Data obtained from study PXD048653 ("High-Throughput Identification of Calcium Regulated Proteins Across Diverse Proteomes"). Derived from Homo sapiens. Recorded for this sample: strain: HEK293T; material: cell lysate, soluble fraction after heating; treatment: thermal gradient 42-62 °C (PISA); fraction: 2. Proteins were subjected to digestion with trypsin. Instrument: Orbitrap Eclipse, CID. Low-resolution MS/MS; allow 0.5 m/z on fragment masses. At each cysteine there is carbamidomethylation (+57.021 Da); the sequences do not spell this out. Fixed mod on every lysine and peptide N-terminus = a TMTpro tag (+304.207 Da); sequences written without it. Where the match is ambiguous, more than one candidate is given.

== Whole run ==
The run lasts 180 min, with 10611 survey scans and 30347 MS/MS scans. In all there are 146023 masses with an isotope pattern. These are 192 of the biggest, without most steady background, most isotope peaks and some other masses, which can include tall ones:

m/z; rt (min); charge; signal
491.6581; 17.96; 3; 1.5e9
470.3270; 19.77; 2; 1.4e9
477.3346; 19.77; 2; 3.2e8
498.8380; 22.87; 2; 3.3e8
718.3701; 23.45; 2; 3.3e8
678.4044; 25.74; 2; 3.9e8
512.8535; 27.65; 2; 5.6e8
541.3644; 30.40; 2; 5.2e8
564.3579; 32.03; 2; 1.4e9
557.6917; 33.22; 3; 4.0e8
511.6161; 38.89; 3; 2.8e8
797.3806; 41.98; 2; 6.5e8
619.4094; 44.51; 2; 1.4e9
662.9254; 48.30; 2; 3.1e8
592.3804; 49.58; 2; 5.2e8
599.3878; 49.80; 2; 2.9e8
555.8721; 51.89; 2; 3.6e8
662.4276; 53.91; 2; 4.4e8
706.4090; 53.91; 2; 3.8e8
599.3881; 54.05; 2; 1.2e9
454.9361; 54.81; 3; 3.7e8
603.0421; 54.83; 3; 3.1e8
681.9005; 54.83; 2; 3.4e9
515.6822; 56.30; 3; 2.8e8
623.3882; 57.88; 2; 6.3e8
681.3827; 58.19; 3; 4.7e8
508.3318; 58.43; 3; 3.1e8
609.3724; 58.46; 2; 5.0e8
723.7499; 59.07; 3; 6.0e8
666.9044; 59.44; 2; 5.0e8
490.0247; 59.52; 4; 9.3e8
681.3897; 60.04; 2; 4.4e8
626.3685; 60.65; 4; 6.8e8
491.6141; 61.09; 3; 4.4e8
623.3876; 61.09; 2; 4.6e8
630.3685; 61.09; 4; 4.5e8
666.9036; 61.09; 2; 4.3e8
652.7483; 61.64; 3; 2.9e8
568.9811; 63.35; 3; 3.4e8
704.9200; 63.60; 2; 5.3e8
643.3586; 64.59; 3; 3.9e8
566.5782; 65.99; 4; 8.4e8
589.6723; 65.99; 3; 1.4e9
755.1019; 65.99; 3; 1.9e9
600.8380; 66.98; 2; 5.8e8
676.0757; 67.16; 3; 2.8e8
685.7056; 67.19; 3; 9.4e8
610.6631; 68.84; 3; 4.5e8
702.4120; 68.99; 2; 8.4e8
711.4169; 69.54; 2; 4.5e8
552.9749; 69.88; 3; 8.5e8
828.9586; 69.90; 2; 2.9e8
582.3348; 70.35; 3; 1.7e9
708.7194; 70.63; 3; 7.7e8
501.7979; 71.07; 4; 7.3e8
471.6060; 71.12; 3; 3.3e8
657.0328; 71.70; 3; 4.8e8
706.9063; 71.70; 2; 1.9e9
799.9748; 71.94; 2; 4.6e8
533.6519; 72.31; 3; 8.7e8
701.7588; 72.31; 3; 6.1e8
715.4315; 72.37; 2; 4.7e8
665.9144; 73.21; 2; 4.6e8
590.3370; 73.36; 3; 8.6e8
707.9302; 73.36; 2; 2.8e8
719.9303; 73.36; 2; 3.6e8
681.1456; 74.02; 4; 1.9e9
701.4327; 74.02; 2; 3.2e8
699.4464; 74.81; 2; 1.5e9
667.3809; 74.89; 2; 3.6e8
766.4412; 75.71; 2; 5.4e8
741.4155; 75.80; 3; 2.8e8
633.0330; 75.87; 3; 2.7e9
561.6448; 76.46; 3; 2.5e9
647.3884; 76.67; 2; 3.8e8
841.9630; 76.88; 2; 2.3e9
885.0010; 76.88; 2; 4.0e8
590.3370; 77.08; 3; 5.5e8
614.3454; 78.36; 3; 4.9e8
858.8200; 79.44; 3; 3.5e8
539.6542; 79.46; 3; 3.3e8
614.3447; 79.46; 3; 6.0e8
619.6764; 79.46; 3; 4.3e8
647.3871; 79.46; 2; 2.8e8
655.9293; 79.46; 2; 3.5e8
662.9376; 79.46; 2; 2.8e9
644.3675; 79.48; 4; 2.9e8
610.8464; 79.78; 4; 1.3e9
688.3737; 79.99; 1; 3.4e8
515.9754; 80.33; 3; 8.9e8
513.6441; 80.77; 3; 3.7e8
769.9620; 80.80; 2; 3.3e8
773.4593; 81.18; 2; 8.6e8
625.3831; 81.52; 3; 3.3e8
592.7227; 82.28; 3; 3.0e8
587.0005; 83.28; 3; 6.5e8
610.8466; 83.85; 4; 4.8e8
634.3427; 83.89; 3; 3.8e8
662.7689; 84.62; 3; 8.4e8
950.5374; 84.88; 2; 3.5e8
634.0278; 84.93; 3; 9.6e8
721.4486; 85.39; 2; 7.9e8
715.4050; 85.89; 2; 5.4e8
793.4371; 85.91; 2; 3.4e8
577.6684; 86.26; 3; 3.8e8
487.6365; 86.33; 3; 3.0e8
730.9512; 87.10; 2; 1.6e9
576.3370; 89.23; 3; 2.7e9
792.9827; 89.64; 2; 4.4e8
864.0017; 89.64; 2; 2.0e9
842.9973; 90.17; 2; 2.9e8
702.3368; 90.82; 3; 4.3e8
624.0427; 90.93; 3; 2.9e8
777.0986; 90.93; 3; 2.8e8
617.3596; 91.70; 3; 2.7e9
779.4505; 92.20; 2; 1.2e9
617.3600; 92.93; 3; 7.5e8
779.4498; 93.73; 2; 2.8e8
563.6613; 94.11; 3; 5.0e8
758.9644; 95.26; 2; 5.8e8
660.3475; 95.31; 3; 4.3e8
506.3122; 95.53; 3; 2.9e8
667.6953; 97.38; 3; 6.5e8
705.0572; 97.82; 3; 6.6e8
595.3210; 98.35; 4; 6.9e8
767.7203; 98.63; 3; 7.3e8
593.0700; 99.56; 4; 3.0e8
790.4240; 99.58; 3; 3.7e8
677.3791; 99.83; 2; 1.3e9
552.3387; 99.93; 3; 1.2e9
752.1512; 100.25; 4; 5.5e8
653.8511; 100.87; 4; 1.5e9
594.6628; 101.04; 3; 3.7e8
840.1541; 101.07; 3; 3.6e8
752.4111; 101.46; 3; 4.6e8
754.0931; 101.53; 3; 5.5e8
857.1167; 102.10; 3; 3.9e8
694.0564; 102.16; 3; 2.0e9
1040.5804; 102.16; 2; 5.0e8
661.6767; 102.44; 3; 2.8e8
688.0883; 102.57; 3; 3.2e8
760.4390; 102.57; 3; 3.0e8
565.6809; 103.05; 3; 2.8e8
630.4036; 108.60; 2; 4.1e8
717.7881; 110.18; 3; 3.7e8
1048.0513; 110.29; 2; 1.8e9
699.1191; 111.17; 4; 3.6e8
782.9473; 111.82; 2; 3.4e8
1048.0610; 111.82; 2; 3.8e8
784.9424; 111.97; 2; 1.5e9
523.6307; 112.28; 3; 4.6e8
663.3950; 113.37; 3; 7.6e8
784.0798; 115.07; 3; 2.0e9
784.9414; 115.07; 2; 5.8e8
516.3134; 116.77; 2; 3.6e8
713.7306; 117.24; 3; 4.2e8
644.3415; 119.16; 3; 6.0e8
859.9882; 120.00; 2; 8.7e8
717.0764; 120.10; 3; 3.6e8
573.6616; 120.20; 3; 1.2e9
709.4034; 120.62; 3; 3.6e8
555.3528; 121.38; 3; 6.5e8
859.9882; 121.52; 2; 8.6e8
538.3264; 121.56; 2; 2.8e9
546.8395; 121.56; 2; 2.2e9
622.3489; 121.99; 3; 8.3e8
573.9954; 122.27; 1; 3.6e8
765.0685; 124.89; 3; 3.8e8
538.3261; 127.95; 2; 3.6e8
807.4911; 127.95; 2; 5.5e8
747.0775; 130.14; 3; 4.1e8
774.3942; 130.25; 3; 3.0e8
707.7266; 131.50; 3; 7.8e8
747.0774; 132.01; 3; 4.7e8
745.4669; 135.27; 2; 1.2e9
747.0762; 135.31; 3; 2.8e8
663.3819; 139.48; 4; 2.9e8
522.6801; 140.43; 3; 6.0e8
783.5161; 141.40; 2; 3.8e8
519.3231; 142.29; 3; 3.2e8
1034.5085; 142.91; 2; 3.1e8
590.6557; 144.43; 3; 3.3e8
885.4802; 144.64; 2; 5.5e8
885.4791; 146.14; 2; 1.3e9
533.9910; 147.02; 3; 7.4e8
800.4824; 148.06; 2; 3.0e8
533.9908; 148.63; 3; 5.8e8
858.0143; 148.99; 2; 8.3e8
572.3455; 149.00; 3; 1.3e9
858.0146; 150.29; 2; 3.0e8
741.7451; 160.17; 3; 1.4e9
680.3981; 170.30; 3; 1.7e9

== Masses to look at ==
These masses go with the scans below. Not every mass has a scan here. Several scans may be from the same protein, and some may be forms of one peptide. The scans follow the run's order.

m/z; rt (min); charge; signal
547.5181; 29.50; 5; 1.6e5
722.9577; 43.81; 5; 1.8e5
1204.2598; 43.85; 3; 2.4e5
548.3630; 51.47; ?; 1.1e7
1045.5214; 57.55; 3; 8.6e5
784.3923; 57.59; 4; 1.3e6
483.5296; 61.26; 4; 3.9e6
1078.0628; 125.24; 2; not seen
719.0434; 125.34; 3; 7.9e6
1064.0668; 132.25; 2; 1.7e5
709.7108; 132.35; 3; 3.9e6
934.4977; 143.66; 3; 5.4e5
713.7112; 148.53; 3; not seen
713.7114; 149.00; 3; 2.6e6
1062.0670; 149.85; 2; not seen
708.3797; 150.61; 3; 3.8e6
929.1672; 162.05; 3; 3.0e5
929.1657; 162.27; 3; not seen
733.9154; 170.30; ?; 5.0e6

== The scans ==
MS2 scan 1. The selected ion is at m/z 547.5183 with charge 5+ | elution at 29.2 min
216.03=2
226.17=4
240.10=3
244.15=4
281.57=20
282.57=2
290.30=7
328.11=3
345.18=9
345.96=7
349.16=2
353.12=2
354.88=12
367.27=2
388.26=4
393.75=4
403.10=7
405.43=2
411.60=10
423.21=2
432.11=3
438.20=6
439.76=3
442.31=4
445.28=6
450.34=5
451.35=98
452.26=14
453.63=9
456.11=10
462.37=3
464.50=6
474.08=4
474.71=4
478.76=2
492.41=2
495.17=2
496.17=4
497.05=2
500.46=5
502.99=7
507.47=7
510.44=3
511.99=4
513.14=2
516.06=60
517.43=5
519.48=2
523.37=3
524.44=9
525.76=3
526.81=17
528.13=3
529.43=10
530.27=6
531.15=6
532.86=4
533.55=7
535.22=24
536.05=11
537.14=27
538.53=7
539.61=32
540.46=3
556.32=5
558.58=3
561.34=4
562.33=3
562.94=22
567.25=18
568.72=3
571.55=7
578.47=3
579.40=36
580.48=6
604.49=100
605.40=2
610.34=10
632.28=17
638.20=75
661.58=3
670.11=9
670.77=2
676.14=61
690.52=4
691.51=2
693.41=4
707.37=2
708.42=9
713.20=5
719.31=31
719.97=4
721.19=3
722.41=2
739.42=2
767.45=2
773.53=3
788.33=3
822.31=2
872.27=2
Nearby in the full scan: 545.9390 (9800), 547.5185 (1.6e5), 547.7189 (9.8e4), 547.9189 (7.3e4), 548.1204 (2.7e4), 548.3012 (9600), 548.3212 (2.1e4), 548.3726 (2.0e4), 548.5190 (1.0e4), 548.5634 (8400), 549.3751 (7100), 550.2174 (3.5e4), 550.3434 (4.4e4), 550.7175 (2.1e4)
Proposed peptide: RKPPAMGQAPPATNEQK
Estimated probability: 70%
Also possible: anything else, 30%
Protein: Isoform 2 of Serine/threonine-protein kinase tousled-like 2 (TLK2, Q86UE8-2) (or a close relative), if the peptide is right
Assigned peaks:
- y1+, 451.35
- y2+, 579.40
- y3+, 708.42
- y3++, 354.88
- b9+++, 516.06
- b12+++, 604.49
- b13+++, 638.20
- b14+++, 676.14
- b15+++, 719.31
- y1+ isotope, 452.26
- y2+ isotope, 580.48

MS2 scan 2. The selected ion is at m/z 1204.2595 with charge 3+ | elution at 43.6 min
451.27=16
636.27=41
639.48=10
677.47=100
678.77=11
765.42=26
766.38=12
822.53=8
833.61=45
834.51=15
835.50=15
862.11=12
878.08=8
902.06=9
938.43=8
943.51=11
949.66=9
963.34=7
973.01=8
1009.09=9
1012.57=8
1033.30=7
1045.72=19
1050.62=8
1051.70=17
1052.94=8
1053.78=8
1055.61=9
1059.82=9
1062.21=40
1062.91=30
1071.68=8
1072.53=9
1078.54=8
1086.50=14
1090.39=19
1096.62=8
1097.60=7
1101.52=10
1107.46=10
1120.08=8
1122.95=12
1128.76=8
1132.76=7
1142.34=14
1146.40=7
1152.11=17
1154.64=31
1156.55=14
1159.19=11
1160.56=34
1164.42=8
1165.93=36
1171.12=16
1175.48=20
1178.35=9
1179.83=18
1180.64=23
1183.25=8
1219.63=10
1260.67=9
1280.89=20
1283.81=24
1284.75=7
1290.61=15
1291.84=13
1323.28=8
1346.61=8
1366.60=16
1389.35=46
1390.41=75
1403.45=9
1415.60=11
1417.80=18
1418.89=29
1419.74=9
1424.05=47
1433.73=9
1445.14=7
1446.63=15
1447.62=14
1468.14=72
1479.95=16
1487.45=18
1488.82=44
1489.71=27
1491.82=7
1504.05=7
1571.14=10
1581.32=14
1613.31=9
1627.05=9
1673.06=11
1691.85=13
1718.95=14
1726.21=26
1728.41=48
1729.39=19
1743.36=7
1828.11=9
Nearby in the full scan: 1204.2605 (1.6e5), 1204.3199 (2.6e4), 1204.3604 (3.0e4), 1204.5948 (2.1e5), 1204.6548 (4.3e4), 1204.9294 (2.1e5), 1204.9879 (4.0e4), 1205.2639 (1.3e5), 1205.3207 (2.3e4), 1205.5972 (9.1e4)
Proposed peptide: SEDEPPAASASAAPPPQRDEEEPDGVPEK
Estimated probability: 90%
Protein: PRKC apoptosis WT1 regulator protein (PAWR, Q96IZ0)
Assigned peaks:
- y1+, 451.27
- y3+, 677.47
- y5+, 833.61
- y7+, 1045.72
- y16++, 1062.21
- y25++, 1424.05
- b3+, 636.27
- b4+, 765.42
- b8+, 1101.52
- b11+, 1346.61
- b12+, 1417.80
- b13+, 1488.82
- b19++, 1090.39
- b20++, 1154.64
- b22++, 1283.81
- b26++, 1468.14
- b7-H2O+, 1012.57
- b23-H2O++, 1323.28
- b4+ isotope, 766.38
- b13+ isotope, 1489.71

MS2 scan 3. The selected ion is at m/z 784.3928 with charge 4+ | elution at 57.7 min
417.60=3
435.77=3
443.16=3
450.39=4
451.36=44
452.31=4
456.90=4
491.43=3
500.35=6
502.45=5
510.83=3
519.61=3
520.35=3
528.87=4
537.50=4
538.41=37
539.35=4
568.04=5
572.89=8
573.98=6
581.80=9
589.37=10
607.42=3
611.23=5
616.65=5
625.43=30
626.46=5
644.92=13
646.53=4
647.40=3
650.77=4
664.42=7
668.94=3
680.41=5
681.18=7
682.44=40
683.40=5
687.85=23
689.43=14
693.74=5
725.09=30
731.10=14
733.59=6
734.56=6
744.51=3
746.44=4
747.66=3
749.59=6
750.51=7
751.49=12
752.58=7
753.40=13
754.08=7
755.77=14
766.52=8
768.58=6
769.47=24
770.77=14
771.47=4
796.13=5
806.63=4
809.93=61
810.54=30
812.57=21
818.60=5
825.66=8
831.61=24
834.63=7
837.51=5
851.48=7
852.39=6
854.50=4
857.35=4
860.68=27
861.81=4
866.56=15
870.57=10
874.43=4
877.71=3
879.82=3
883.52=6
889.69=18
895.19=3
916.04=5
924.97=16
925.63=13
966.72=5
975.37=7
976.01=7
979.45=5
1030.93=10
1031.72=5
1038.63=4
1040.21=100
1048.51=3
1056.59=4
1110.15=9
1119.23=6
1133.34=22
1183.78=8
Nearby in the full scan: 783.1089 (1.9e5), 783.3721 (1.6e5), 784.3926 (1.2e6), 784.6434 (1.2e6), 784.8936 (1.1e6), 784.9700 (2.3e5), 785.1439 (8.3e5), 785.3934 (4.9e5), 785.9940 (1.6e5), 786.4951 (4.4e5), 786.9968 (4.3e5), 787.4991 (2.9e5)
Proposed peptide: VEHNQSYSQAGITETEWTSGSSK
Estimated probability: 99%
Protein: Lamina-associated polypeptide 2, isoforms beta/gamma (TMPO, P42167)
Assigned peaks:
- y1+, 451.36
- y2+, 538.41
- y3+, 625.43
- y4+, 682.44
- y5+, 769.47
- y6+, 870.57
- y7+, 1056.59
- b7++, 581.80
- b9++, 689.43
- b10++, 725.09
- b11++, 753.40
- b12++, 809.93
- b13++, 860.68
- b14++, 924.97
- b16++, 1040.21
- b17++, 1133.34
- b18++, 1183.78
- y3-H2O+, 607.42
- y4-H2O+, 664.42
- y5-H2O+, 751.49
- y7-H2O+, 1038.63
- b4-H2O+, 766.52
- y1+ isotope, 452.31
- y2+ isotope, 539.35
- y3+ isotope, 626.46
- y4+ isotope, 683.40
- y5-H2O+ isotope, 752.58

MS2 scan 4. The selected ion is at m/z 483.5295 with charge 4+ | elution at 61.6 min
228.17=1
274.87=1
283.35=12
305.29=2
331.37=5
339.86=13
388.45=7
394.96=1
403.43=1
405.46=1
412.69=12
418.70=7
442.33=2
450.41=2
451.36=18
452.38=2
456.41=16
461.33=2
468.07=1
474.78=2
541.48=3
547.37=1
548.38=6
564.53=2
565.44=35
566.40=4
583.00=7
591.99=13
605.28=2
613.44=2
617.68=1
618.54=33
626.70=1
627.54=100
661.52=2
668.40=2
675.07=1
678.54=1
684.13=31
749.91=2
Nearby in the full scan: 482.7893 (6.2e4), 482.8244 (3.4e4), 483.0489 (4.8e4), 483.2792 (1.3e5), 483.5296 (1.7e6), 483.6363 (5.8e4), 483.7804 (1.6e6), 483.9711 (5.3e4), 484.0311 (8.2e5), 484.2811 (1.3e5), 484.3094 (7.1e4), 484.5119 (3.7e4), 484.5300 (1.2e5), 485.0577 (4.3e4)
Proposed peptide: HPWIAGDTALNK
Estimated probability: 99%
Protein: Calcium/calmodulin-dependent protein kinase type 1D (CAMK1D, Q8IU85)
Assigned peaks:
- y1+, 451.36
- y2+, 565.44
- y2++, 283.35
- y3++, 339.86
- b1+, 442.33
- b7++, 541.48
- b8++, 591.99
- b9++, 627.54
- b10++, 684.13
- y2-NH3+, 548.38
- b8-H2O++, 583.00
- b9-H2O++, 618.54
- y1+ isotope, 452.38
- y2+ isotope, 566.40

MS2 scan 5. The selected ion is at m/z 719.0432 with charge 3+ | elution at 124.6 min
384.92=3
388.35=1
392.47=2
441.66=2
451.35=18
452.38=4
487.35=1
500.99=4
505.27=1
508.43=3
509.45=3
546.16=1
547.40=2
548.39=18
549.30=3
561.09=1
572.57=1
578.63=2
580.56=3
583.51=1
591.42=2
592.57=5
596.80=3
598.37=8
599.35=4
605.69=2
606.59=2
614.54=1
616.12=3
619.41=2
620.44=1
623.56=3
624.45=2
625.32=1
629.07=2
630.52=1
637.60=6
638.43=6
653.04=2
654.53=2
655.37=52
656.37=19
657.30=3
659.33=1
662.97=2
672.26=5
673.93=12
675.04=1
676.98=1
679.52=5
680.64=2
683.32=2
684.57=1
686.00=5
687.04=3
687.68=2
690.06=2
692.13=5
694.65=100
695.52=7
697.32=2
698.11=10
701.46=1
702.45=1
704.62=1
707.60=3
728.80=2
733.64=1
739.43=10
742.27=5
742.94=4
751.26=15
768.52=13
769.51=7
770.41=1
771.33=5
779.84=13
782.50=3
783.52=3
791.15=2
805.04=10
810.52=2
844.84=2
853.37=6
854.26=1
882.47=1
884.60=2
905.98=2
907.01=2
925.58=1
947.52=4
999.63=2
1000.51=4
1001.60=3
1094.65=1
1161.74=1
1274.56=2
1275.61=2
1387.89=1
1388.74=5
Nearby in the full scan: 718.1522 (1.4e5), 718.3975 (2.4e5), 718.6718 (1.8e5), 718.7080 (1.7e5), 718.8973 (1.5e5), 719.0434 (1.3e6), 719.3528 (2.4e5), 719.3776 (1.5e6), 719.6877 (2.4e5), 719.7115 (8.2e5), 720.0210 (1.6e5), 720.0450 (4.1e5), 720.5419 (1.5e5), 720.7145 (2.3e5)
Proposed peptide: SLNYW[Dioxidation]CNLLGM[Oxidation]K
Estimated probability: 90%
Protein: Glyoxalase domain-containing protein 4 (GLOD4, Q9HC38)
Assigned peaks:
- y1+, 451.35
- y2+, 598.37
- y3+, 655.37
- y4+, 768.52
- b3+, 619.41
- b4+, 782.50
- b5+, 1000.51
- b8++, 694.65
- b9++, 751.26
- b10++, 779.84
- a3+, 591.42
- y1+ isotope, 452.38
- y2+ isotope, 599.35
- b3+ isotope, 620.44
- y3+ isotope, 656.37
- y4+ isotope, 769.51
- b5+ isotope, 1001.60

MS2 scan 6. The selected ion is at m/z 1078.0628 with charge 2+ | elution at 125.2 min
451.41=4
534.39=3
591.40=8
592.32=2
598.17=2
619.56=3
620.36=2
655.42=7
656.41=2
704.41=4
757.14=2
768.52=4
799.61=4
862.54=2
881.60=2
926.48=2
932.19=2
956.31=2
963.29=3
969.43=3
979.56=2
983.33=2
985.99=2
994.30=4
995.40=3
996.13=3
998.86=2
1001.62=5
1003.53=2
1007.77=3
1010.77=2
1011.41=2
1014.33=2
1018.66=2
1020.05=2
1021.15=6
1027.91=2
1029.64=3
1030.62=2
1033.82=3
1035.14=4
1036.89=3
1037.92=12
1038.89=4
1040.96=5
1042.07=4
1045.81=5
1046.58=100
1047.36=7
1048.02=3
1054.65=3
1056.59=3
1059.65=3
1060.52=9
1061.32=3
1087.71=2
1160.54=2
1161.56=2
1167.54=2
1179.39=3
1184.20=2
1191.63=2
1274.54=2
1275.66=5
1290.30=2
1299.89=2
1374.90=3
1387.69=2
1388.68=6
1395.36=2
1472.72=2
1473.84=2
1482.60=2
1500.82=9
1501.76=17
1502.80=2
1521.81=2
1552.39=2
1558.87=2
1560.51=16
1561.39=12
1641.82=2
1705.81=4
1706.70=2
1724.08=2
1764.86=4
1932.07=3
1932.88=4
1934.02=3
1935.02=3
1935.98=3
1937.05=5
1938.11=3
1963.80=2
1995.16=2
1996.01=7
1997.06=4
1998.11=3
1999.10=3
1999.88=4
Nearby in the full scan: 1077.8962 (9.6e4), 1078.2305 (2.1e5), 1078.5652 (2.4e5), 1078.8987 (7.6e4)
Proposed peptide: SLNYW[Dioxidation]CNLLGM[Oxidation]K
Estimated probability: 40%
Also possible: anything else, 60%
Protein: Glyoxalase domain-containing protein 4 (GLOD4, Q9HC38), if the peptide is right
Assigned peaks:
- y1+, 451.41
- y2+, 598.17
- y3+, 655.42
- y4+, 768.52
- y5+, 881.60
- b3+, 619.56
- b6+, 1160.54
- b7+, 1274.54
- b8+, 1387.69
- b9+, 1500.82
- b5-NH3+, 983.33
- a3+, 591.40
- y3+ isotope, 656.41

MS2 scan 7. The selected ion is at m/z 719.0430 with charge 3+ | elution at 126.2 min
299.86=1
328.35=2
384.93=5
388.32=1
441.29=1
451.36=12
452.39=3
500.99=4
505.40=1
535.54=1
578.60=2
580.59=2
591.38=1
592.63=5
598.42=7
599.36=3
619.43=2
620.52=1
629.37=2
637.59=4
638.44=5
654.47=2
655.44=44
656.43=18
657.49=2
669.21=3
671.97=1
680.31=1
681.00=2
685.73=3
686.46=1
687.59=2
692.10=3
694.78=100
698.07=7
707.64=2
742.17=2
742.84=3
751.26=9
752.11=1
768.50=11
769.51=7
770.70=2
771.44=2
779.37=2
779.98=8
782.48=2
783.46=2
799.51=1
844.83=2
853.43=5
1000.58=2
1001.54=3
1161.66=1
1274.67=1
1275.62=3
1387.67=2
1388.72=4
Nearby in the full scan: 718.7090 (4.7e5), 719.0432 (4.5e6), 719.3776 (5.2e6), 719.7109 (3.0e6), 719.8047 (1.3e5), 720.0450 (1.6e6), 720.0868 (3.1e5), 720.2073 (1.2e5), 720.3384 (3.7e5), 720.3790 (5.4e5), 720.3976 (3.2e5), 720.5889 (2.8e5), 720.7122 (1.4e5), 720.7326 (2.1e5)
Same precursor as scan 5, but 2 min later. Recurring here: that scan's b5+, b8++, b9++, b10++, y1+, y2+, y3+ and y4+.
Proposed peptide: SLNYW[Dioxidation]CNLLGM[Oxidation]K
Estimated probability: 90%
Protein: Glyoxalase domain-containing protein 4 (GLOD4, Q9HC38)
Assigned peaks:
- y1+, 451.36
- y2+, 598.42
- y3+, 655.44
- y4+, 768.50
- y4++, 384.93
- y8++, 687.59
- b4+, 782.48
- b5+, 1000.58
- b7+, 1274.67
- b8+, 1387.67
- b8++, 694.78
- b9++, 751.26
- b10++, 779.37
- y1+ isotope, 452.39
- y2+ isotope, 599.36
- y3+ isotope, 656.43

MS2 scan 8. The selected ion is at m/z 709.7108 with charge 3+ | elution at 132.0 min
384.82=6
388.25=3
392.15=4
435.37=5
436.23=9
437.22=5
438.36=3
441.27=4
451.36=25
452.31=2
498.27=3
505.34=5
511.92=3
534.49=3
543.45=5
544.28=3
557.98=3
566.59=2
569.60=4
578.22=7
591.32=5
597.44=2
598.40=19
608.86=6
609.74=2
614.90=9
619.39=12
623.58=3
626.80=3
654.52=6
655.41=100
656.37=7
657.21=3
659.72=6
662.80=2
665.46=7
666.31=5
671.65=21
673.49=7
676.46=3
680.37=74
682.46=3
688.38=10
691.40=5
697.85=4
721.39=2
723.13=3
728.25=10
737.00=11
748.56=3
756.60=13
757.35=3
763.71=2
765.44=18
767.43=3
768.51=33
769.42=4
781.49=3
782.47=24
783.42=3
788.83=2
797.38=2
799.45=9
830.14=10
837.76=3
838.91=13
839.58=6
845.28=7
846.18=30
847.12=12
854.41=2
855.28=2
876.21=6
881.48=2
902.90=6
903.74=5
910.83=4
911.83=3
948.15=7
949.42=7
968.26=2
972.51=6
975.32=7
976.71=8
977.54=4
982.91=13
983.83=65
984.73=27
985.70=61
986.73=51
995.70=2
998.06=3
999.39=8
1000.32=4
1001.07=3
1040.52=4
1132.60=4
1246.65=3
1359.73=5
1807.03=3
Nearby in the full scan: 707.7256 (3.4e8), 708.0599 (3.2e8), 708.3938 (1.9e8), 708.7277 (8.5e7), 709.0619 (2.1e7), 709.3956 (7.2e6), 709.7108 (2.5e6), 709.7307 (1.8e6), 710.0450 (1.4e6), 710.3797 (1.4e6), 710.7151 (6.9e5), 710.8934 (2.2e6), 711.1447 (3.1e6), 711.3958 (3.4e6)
Relative to scan 7, the neutral mass is about 28.00 Da lighter. Shared peaks include that scan's b4+, y1+, y2+, y3+, y4+ and y4++. Moved by the same mass, divided by the ion's charge: scan 7's b5+ to 972.51, b7+ to 1246.65, b8+ to 1359.73, b8++ to 680.37, b9++ to 737.00.
Proposed peptide: SLNYW[Trp->Kynurenin]CNLLGM[Oxidation]K
Estimated probability: 90%
Protein: Glyoxalase domain-containing protein 4 (GLOD4, Q9HC38)
Assigned peaks:
- y1+, 451.36
- y2+, 598.40
- y3+, 655.41
- y4+, 768.51
- y4++, 384.82
- y5+, 881.48
- y5++, 441.27
- y6+, 995.70
- y8++, 673.49
- b2+, 505.34
- b3+, 619.39
- b4+, 782.47
- b5+, 972.51
- b6+, 1132.60
- b7+, 1246.65
- b8+, 1359.73
- b8++, 680.37
- b9++, 737.00
- b11++, 838.91
- b7-H2O++, 614.90
- b8-H2O++, 671.65
- b9-H2O++, 728.25
- b10-H2O++, 756.60
- b11-H2O++, 830.14
- a3+, 591.32
- b10++ or b4-NH3+, 765.44
- y1+ isotope, 452.31
- y3+ isotope, 656.37
- y4+ isotope, 769.42
- b4+ isotope, 783.42

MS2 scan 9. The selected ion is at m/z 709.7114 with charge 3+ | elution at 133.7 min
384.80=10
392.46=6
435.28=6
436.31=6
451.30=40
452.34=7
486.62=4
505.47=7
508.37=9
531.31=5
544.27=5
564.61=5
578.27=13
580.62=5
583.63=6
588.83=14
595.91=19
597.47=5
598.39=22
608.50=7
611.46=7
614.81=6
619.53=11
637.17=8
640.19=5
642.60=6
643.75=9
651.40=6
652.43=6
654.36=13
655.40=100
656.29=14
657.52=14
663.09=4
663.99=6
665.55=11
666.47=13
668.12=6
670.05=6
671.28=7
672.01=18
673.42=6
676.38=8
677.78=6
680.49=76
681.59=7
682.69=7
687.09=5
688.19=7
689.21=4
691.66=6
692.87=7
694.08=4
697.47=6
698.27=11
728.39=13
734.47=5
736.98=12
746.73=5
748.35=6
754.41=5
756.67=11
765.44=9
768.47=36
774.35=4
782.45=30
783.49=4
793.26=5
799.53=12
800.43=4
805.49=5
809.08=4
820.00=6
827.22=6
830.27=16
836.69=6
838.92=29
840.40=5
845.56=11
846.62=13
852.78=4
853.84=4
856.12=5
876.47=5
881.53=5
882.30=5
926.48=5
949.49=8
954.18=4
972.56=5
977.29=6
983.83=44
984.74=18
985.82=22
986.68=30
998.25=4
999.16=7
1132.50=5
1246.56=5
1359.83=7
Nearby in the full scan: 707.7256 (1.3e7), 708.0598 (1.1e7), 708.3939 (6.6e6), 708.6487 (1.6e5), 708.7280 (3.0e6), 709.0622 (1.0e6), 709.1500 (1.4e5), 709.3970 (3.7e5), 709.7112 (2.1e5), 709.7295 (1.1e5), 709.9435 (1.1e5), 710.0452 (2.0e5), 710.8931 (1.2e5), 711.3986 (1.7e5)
Same precursor as scan 8, but 2 min later. Recurring here: that scan's b11++, y1+, y2+, y3+, y4+, y4++, y5+ and y8++.
Proposed peptide: SLNYW[Trp->Kynurenin]CNLLGM[Oxidation]K
Estimated probability: 90%
Protein: Glyoxalase domain-containing protein 4 (GLOD4, Q9HC38)
Assigned peaks:
- y1+, 451.30
- y2+, 598.39
- y3+, 655.40
- y4+, 768.47
- y4++, 384.80
- y5+, 881.53
- y7++, 578.27
- y8++, 673.42
- b2+, 505.47
- b3+, 619.53
- b4+, 782.45
- b5+, 972.56
- b6+, 1132.50
- b7+, 1246.56
- b8+, 1359.83
- b8++, 680.49
- b9++, 736.98
- b11++, 838.92
- b10-H2O++, 756.67
- b10++ or b4-NH3+, 765.44
- y1+ isotope, 452.34
- y3+ isotope, 656.29
- b4+ isotope, 783.49

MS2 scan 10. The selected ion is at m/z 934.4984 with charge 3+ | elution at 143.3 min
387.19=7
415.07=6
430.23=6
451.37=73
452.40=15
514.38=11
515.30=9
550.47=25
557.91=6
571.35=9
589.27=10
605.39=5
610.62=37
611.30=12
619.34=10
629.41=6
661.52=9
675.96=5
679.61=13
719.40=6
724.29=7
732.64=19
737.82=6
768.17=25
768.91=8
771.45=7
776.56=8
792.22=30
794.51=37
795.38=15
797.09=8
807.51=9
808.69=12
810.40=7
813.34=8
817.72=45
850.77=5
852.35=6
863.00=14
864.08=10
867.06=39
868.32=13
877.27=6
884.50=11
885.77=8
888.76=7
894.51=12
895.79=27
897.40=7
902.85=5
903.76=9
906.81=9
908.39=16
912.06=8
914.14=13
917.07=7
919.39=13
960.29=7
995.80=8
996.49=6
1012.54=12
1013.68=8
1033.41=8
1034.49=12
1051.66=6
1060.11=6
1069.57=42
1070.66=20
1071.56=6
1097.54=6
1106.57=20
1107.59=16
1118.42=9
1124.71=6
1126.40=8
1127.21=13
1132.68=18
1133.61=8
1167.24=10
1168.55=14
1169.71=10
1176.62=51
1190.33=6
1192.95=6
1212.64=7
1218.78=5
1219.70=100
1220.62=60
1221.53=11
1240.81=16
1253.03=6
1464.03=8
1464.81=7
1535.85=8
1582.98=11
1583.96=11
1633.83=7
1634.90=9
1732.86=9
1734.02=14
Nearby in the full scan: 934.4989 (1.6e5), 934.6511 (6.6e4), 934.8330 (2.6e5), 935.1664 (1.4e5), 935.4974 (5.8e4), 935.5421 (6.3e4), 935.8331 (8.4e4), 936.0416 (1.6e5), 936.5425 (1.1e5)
Proposed peptide: VNAAM[Oxidation]NGQLPFAVVGSMDEVK
Estimated probability: 99%
Protein: Septin-10 (SEPTIN10, Q9P0V9)
Assigned peaks:
- y1+, 451.37
- y2+, 550.47
- y3+, 679.61
- y4+, 794.51
- y6+, 1012.54
- y7+, 1069.57
- y8+, 1168.55
- y12+, 1582.98
- y12++, 792.22
- b3+, 589.27
- b5+, 807.51
- b8+, 1106.57
- b9+, 1219.70
- b9++, 610.62
- b11++, 732.64
- b12++, 768.17
- b13+, 1633.83
- b13++, 817.72
- b14+, 1732.86
- b14++, 867.06
- b15++, 895.79
- y4-H2O+, 776.56
- y7-H2O+, 1051.66
- b3-H2O+, 571.35
- b13-H2O++, 808.69
- b20-H2O++, 1167.24
- y1+ isotope, 452.40
- y4+ isotope, 795.38
- y6+ isotope, 1013.68
- y7+ isotope, 1070.66
- b8+ isotope, 1107.59
- y8+ isotope, 1169.71
- b9+ isotope, 1220.62
- y12+ isotope, 1583.96

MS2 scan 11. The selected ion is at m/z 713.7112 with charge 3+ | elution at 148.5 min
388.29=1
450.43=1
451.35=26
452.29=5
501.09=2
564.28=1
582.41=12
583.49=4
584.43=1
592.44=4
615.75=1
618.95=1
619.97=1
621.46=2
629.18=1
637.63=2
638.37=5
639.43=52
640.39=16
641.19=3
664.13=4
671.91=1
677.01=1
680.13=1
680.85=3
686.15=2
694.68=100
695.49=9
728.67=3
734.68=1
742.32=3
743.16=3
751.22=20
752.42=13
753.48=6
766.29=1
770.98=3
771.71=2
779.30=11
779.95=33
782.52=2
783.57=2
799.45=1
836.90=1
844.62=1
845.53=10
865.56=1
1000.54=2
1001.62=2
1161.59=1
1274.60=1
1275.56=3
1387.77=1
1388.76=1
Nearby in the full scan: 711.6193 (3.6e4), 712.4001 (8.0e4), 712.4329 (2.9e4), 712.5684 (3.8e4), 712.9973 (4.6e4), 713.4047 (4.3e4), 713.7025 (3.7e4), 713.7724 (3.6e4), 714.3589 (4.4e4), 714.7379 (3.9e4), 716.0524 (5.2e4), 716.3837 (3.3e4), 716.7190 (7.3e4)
Relative to scan 7, the neutral mass is about 16.00 Da lighter. The peaks in common include scan 7's b5+, b8++, b9++, b10++ and y1+. Moved by the same mass: that scan's y2+ to 582.41, y3+ to 639.43.
Proposed peptide: SLNYW[Dioxidation]CNLLGMK
Estimated probability: 90%
Protein: Glyoxalase domain-containing protein 4 (GLOD4, Q9HC38)
Assigned peaks:
- y1+, 451.35
- y2+, 582.41
- y3+, 639.43
- b5+, 1000.54
- b8++, 694.68
- b9++, 751.22
- b10++, 779.30
- y3-H2O+, 621.46
- y1+ isotope, 452.29
- y2+ isotope, 583.49
- y3+ isotope, 640.39

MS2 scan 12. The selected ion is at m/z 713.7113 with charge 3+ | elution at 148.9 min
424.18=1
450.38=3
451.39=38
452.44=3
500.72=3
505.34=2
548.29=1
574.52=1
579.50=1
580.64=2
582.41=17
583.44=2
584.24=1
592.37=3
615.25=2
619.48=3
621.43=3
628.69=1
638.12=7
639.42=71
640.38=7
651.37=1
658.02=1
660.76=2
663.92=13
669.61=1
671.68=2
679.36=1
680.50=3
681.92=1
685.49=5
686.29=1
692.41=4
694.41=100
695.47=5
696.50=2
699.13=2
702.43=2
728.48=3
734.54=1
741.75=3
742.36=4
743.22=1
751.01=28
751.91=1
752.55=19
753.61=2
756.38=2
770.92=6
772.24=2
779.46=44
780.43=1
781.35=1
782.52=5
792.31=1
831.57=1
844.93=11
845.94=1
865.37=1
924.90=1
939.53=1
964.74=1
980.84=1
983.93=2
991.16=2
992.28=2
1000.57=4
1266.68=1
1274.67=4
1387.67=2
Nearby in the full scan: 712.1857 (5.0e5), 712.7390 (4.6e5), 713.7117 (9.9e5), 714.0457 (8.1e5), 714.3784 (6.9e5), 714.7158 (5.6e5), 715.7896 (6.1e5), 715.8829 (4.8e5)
The same precursor as scan 11 and at about the same time. The peaks in common include that scan's b5+, b8++, b9++, b10++, y1+, y2+ and y3+.
Proposed peptide: SLNYW[Dioxidation]CNLLGMK
Estimated probability: 90%
Protein: Glyoxalase domain-containing protein 4 (GLOD4, Q9HC38)
Assigned peaks:
- y1+, 451.39
- y2+, 582.41
- y3+, 639.42
- y4+, 752.55
- b2+, 505.34
- b3+, 619.48
- b4+, 782.52
- b5+, 1000.57
- b7+, 1274.67
- b7++, 638.12
- b8++, 694.41
- b9++, 751.01
- b10++, 779.46
- b11++, 844.93
- y3-H2O+, 621.43
- b8-H2O++, 685.49
- y1+ isotope, 452.44
- y2+ isotope, 583.44
- y3+ isotope, 640.38
- y4+ isotope, 753.61

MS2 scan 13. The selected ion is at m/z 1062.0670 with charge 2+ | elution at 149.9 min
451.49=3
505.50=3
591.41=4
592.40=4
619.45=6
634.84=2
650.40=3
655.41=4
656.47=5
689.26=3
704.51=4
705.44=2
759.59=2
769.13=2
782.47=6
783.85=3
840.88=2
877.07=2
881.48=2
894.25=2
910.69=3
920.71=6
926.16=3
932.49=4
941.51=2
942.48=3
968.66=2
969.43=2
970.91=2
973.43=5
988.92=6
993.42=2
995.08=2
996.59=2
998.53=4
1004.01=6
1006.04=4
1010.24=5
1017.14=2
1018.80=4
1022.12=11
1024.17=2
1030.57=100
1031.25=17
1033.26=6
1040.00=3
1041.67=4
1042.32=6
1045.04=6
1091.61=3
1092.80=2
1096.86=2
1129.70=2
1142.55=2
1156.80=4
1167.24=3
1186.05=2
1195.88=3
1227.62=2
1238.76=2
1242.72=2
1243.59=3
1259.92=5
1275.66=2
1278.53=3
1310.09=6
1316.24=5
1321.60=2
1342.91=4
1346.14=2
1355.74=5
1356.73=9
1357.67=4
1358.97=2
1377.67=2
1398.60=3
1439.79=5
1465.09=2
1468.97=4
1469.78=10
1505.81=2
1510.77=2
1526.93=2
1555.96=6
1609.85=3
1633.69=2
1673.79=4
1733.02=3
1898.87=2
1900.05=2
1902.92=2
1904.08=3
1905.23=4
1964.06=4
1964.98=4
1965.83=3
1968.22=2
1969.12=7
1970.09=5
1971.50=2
Against scan 8, this peptide measures about 3.99 Da lighter. The peaks in common include scan 8's b2+, b3+, b4+, y1+, y3+ and y5+. Shifted by that mass: scan 8's b5+ to 968.66, b7+ to 1242.72, b8+ to 1355.74.
Proposed peptide: SLNYWCNLLGM[Oxidation]K
Estimated probability: 90%
Protein: Glyoxalase domain-containing protein 4 (GLOD4, Q9HC38)
Assigned peaks:
- y1+, 451.49
- y3+, 655.41
- y5+, 881.48
- b2+, 505.50
- b3+, 619.45
- b4+, 782.47
- b5+, 968.66
- b7+, 1242.72
- b8+, 1355.74
- b9+, 1468.97
- a3+, 591.41

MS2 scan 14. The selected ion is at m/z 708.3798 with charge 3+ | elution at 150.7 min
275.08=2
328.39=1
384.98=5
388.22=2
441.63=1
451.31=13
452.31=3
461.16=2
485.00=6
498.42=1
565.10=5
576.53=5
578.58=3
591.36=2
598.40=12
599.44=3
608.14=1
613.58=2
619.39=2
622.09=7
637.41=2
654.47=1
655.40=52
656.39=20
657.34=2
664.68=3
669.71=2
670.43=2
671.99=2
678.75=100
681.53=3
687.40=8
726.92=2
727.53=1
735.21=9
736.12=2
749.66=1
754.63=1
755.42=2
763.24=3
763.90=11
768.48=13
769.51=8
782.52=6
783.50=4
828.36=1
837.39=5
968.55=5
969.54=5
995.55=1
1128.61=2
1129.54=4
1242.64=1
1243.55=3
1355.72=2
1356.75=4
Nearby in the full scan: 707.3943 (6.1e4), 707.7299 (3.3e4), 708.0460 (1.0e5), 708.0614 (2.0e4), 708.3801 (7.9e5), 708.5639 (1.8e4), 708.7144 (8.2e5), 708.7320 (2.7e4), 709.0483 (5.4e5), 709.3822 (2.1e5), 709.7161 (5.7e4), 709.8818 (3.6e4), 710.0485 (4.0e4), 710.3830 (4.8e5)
Same neutral mass as scan 13, at another charge. The peaks in common include that scan's b3+, b4+, b5+, b7+, b8+, y1+ and y3+.
Proposed peptide: SLNYWCNLLGM[Oxidation]K
Estimated probability: 99%
Protein: Glyoxalase domain-containing protein 4 (GLOD4, Q9HC38)
Assigned peaks:
- y1+, 451.31
- y2+, 598.40
- y3+, 655.40
- y4+, 768.48
- y4++, 384.98
- y7++, 578.58
- b3+, 619.39
- b4+, 782.52
- b5+, 968.55
- b6+, 1128.61
- b6++, 565.10
- b7+, 1242.64
- b7++, 622.09
- b8+, 1355.72
- b8++, 678.75
- b9++, 735.21
- b11++, 837.39
- y3-H2O+, 637.41
- y1+ isotope, 452.31
- y2+ isotope, 599.44
- y3+ isotope, 656.39

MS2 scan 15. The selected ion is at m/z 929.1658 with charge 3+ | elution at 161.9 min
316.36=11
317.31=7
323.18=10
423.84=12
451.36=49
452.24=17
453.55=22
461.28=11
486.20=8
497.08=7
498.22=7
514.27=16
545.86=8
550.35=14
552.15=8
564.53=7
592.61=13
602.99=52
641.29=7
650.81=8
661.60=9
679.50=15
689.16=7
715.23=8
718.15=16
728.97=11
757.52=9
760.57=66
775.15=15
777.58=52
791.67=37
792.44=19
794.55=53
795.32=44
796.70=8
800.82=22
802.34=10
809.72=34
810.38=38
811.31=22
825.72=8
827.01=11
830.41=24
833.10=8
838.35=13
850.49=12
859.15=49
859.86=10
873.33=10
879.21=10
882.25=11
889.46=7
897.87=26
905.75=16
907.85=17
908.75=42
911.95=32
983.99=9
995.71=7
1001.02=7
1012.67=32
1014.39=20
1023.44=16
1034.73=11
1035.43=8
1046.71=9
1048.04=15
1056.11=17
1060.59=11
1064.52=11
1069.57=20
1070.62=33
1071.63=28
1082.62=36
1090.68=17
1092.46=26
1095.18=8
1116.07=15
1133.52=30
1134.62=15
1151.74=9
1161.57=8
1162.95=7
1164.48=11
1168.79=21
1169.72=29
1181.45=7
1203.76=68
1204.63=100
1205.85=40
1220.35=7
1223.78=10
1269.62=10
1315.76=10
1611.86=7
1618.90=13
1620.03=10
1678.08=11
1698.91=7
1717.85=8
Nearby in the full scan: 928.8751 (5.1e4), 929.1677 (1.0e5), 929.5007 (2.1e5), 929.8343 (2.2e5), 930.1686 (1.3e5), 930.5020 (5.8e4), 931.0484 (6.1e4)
Compared with scan 10, this peptide measures about 16.00 Da lighter. Shared peaks include that scan's y1+, y2+, y3+, y4+, y6+, y7+ and y8+. Moved by the same mass, divided by the ion's charge: scan 10's b8+ to 1090.68, b9+ to 1203.76, b13++ to 809.72, b14++ to 859.15.
Proposed peptide: VNAAMNGQLPFAVVGSMDEVK
Estimated probability: 99%
Protein: Septin-10 (SEPTIN10, Q9P0V9)
Assigned peaks:
- y1+, 451.36
- y2+, 550.35
- y3+, 679.50
- y4+, 794.55
- y6+, 1012.67
- y7+, 1069.57
- y8+, 1168.79
- b8+, 1090.68
- b9+, 1203.76
- b13++, 809.72
- b14++, 859.15
- y6-NH3+, 995.71
- b5+ or y12++, 791.67
- y1+ isotope, 452.24

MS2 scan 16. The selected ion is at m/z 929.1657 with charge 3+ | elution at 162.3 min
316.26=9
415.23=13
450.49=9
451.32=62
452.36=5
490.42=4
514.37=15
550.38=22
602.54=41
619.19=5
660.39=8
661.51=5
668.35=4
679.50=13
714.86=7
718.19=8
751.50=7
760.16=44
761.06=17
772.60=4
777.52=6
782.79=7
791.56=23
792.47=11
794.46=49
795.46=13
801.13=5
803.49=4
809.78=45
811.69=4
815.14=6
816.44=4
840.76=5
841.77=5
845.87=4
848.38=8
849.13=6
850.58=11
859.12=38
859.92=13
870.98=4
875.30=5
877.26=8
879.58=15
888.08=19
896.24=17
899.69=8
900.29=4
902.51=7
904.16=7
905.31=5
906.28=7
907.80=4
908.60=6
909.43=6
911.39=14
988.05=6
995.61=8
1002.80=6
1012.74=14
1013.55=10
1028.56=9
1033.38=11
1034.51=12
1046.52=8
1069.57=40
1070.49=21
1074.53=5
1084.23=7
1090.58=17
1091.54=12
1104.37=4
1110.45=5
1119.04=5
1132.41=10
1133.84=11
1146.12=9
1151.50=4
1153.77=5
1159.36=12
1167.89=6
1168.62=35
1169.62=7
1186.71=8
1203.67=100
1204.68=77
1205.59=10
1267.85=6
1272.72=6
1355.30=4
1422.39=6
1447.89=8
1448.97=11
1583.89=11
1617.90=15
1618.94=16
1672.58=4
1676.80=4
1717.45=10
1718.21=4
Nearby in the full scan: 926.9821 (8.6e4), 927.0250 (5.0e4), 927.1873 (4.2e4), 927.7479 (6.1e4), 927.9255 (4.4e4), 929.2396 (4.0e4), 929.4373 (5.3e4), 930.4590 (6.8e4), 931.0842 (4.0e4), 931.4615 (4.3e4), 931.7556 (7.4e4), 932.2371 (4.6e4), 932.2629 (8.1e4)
Same precursor as scan 15 and at about the same time. The peaks in common include that scan's b14++, y1+, y2+, y3+, y4+, y6+, y7+ and y8+.
Proposed peptide: VNAAMNGQLPFAVVGSMDEVK
Estimated probability: 99%
Protein: Septin-10 (SEPTIN10, Q9P0V9)
Assigned peaks:
- y1+, 451.32
- y2+, 550.38
- y3+, 679.50
- y4+, 794.46
- y6+, 1012.74
- y7+, 1069.57
- y8+, 1168.62
- y9+, 1267.85
- b4+, 660.39
- b5+, 791.56
- b8+, 1090.58
- b9+, 1203.67
- b9++, 602.54
- b11+, 1447.89
- b12++, 760.16
- b13+, 1617.90
- b13++, 809.78
- b14++, 859.12
- y4-NH3+, 777.52
- y6-NH3+, 995.61
- b9-NH3+, 1186.71
- b20-H2O++, 1159.36
- a2+, 490.42
- y1+ isotope, 452.36
- b5+ isotope, 792.47
- y4+ isotope, 795.46
- y6+ isotope, 1013.55
- y7+ isotope, 1070.49
- b8+ isotope, 1091.54
- y8+ isotope, 1169.62
- b9+ isotope, 1204.68
- b13+ isotope, 1618.94

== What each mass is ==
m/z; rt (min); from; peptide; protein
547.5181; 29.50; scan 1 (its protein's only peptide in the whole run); RKPPAMGQAPPATNEQK (uncertain); TLK2 (or a close relative), if the peptide is right (rests on one peptide)
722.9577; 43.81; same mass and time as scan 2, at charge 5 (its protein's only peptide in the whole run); SEDEPPAASASAAPPPQRDEEEPDGVPEK; PAWR (rests on one peptide)
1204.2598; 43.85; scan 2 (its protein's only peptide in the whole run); SEDEPPAASASAAPPPQRDEEEPDGVPEK; PAWR (rests on one peptide)
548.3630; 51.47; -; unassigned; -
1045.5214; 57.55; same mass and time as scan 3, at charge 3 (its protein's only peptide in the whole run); VEHNQSYSQAGITETEWTSGSSK; TMPO (rests on one peptide)
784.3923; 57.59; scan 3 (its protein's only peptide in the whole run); VEHNQSYSQAGITETEWTSGSSK; TMPO (rests on one peptide)
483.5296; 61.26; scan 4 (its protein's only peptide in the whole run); HPWIAGDTALNK; CAMK1D (rests on one peptide)
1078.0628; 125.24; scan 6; SLNYW[Dioxidation]CNLLGM[Oxidation]K (only a guess); GLOD4, if the peptide is right
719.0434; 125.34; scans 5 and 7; SLNYW[Dioxidation]CNLLGM[Oxidation]K; GLOD4
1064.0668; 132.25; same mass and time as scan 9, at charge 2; SLNYW[Trp->Kynurenin]CNLLGM[Oxidation]K; GLOD4
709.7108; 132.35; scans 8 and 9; SLNYW[Trp->Kynurenin]CNLLGM[Oxidation]K; GLOD4
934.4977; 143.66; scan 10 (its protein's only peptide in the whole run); VNAAM[Oxidation]NGQLPFAVVGSMDEVK; SEPTIN10 (rests on one peptide)
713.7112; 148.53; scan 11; SLNYW[Dioxidation]CNLLGMK; GLOD4
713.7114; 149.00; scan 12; SLNYW[Dioxidation]CNLLGMK; GLOD4
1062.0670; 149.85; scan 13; SLNYWCNLLGM[Oxidation]K; GLOD4
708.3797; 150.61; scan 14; SLNYWCNLLGM[Oxidation]K; GLOD4
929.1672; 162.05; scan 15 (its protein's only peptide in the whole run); VNAAMNGQLPFAVVGSMDEVK; SEPTIN10 (rests on one peptide)
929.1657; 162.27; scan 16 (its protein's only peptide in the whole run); VNAAMNGQLPFAVVGSMDEVK; SEPTIN10 (rests on one peptide)
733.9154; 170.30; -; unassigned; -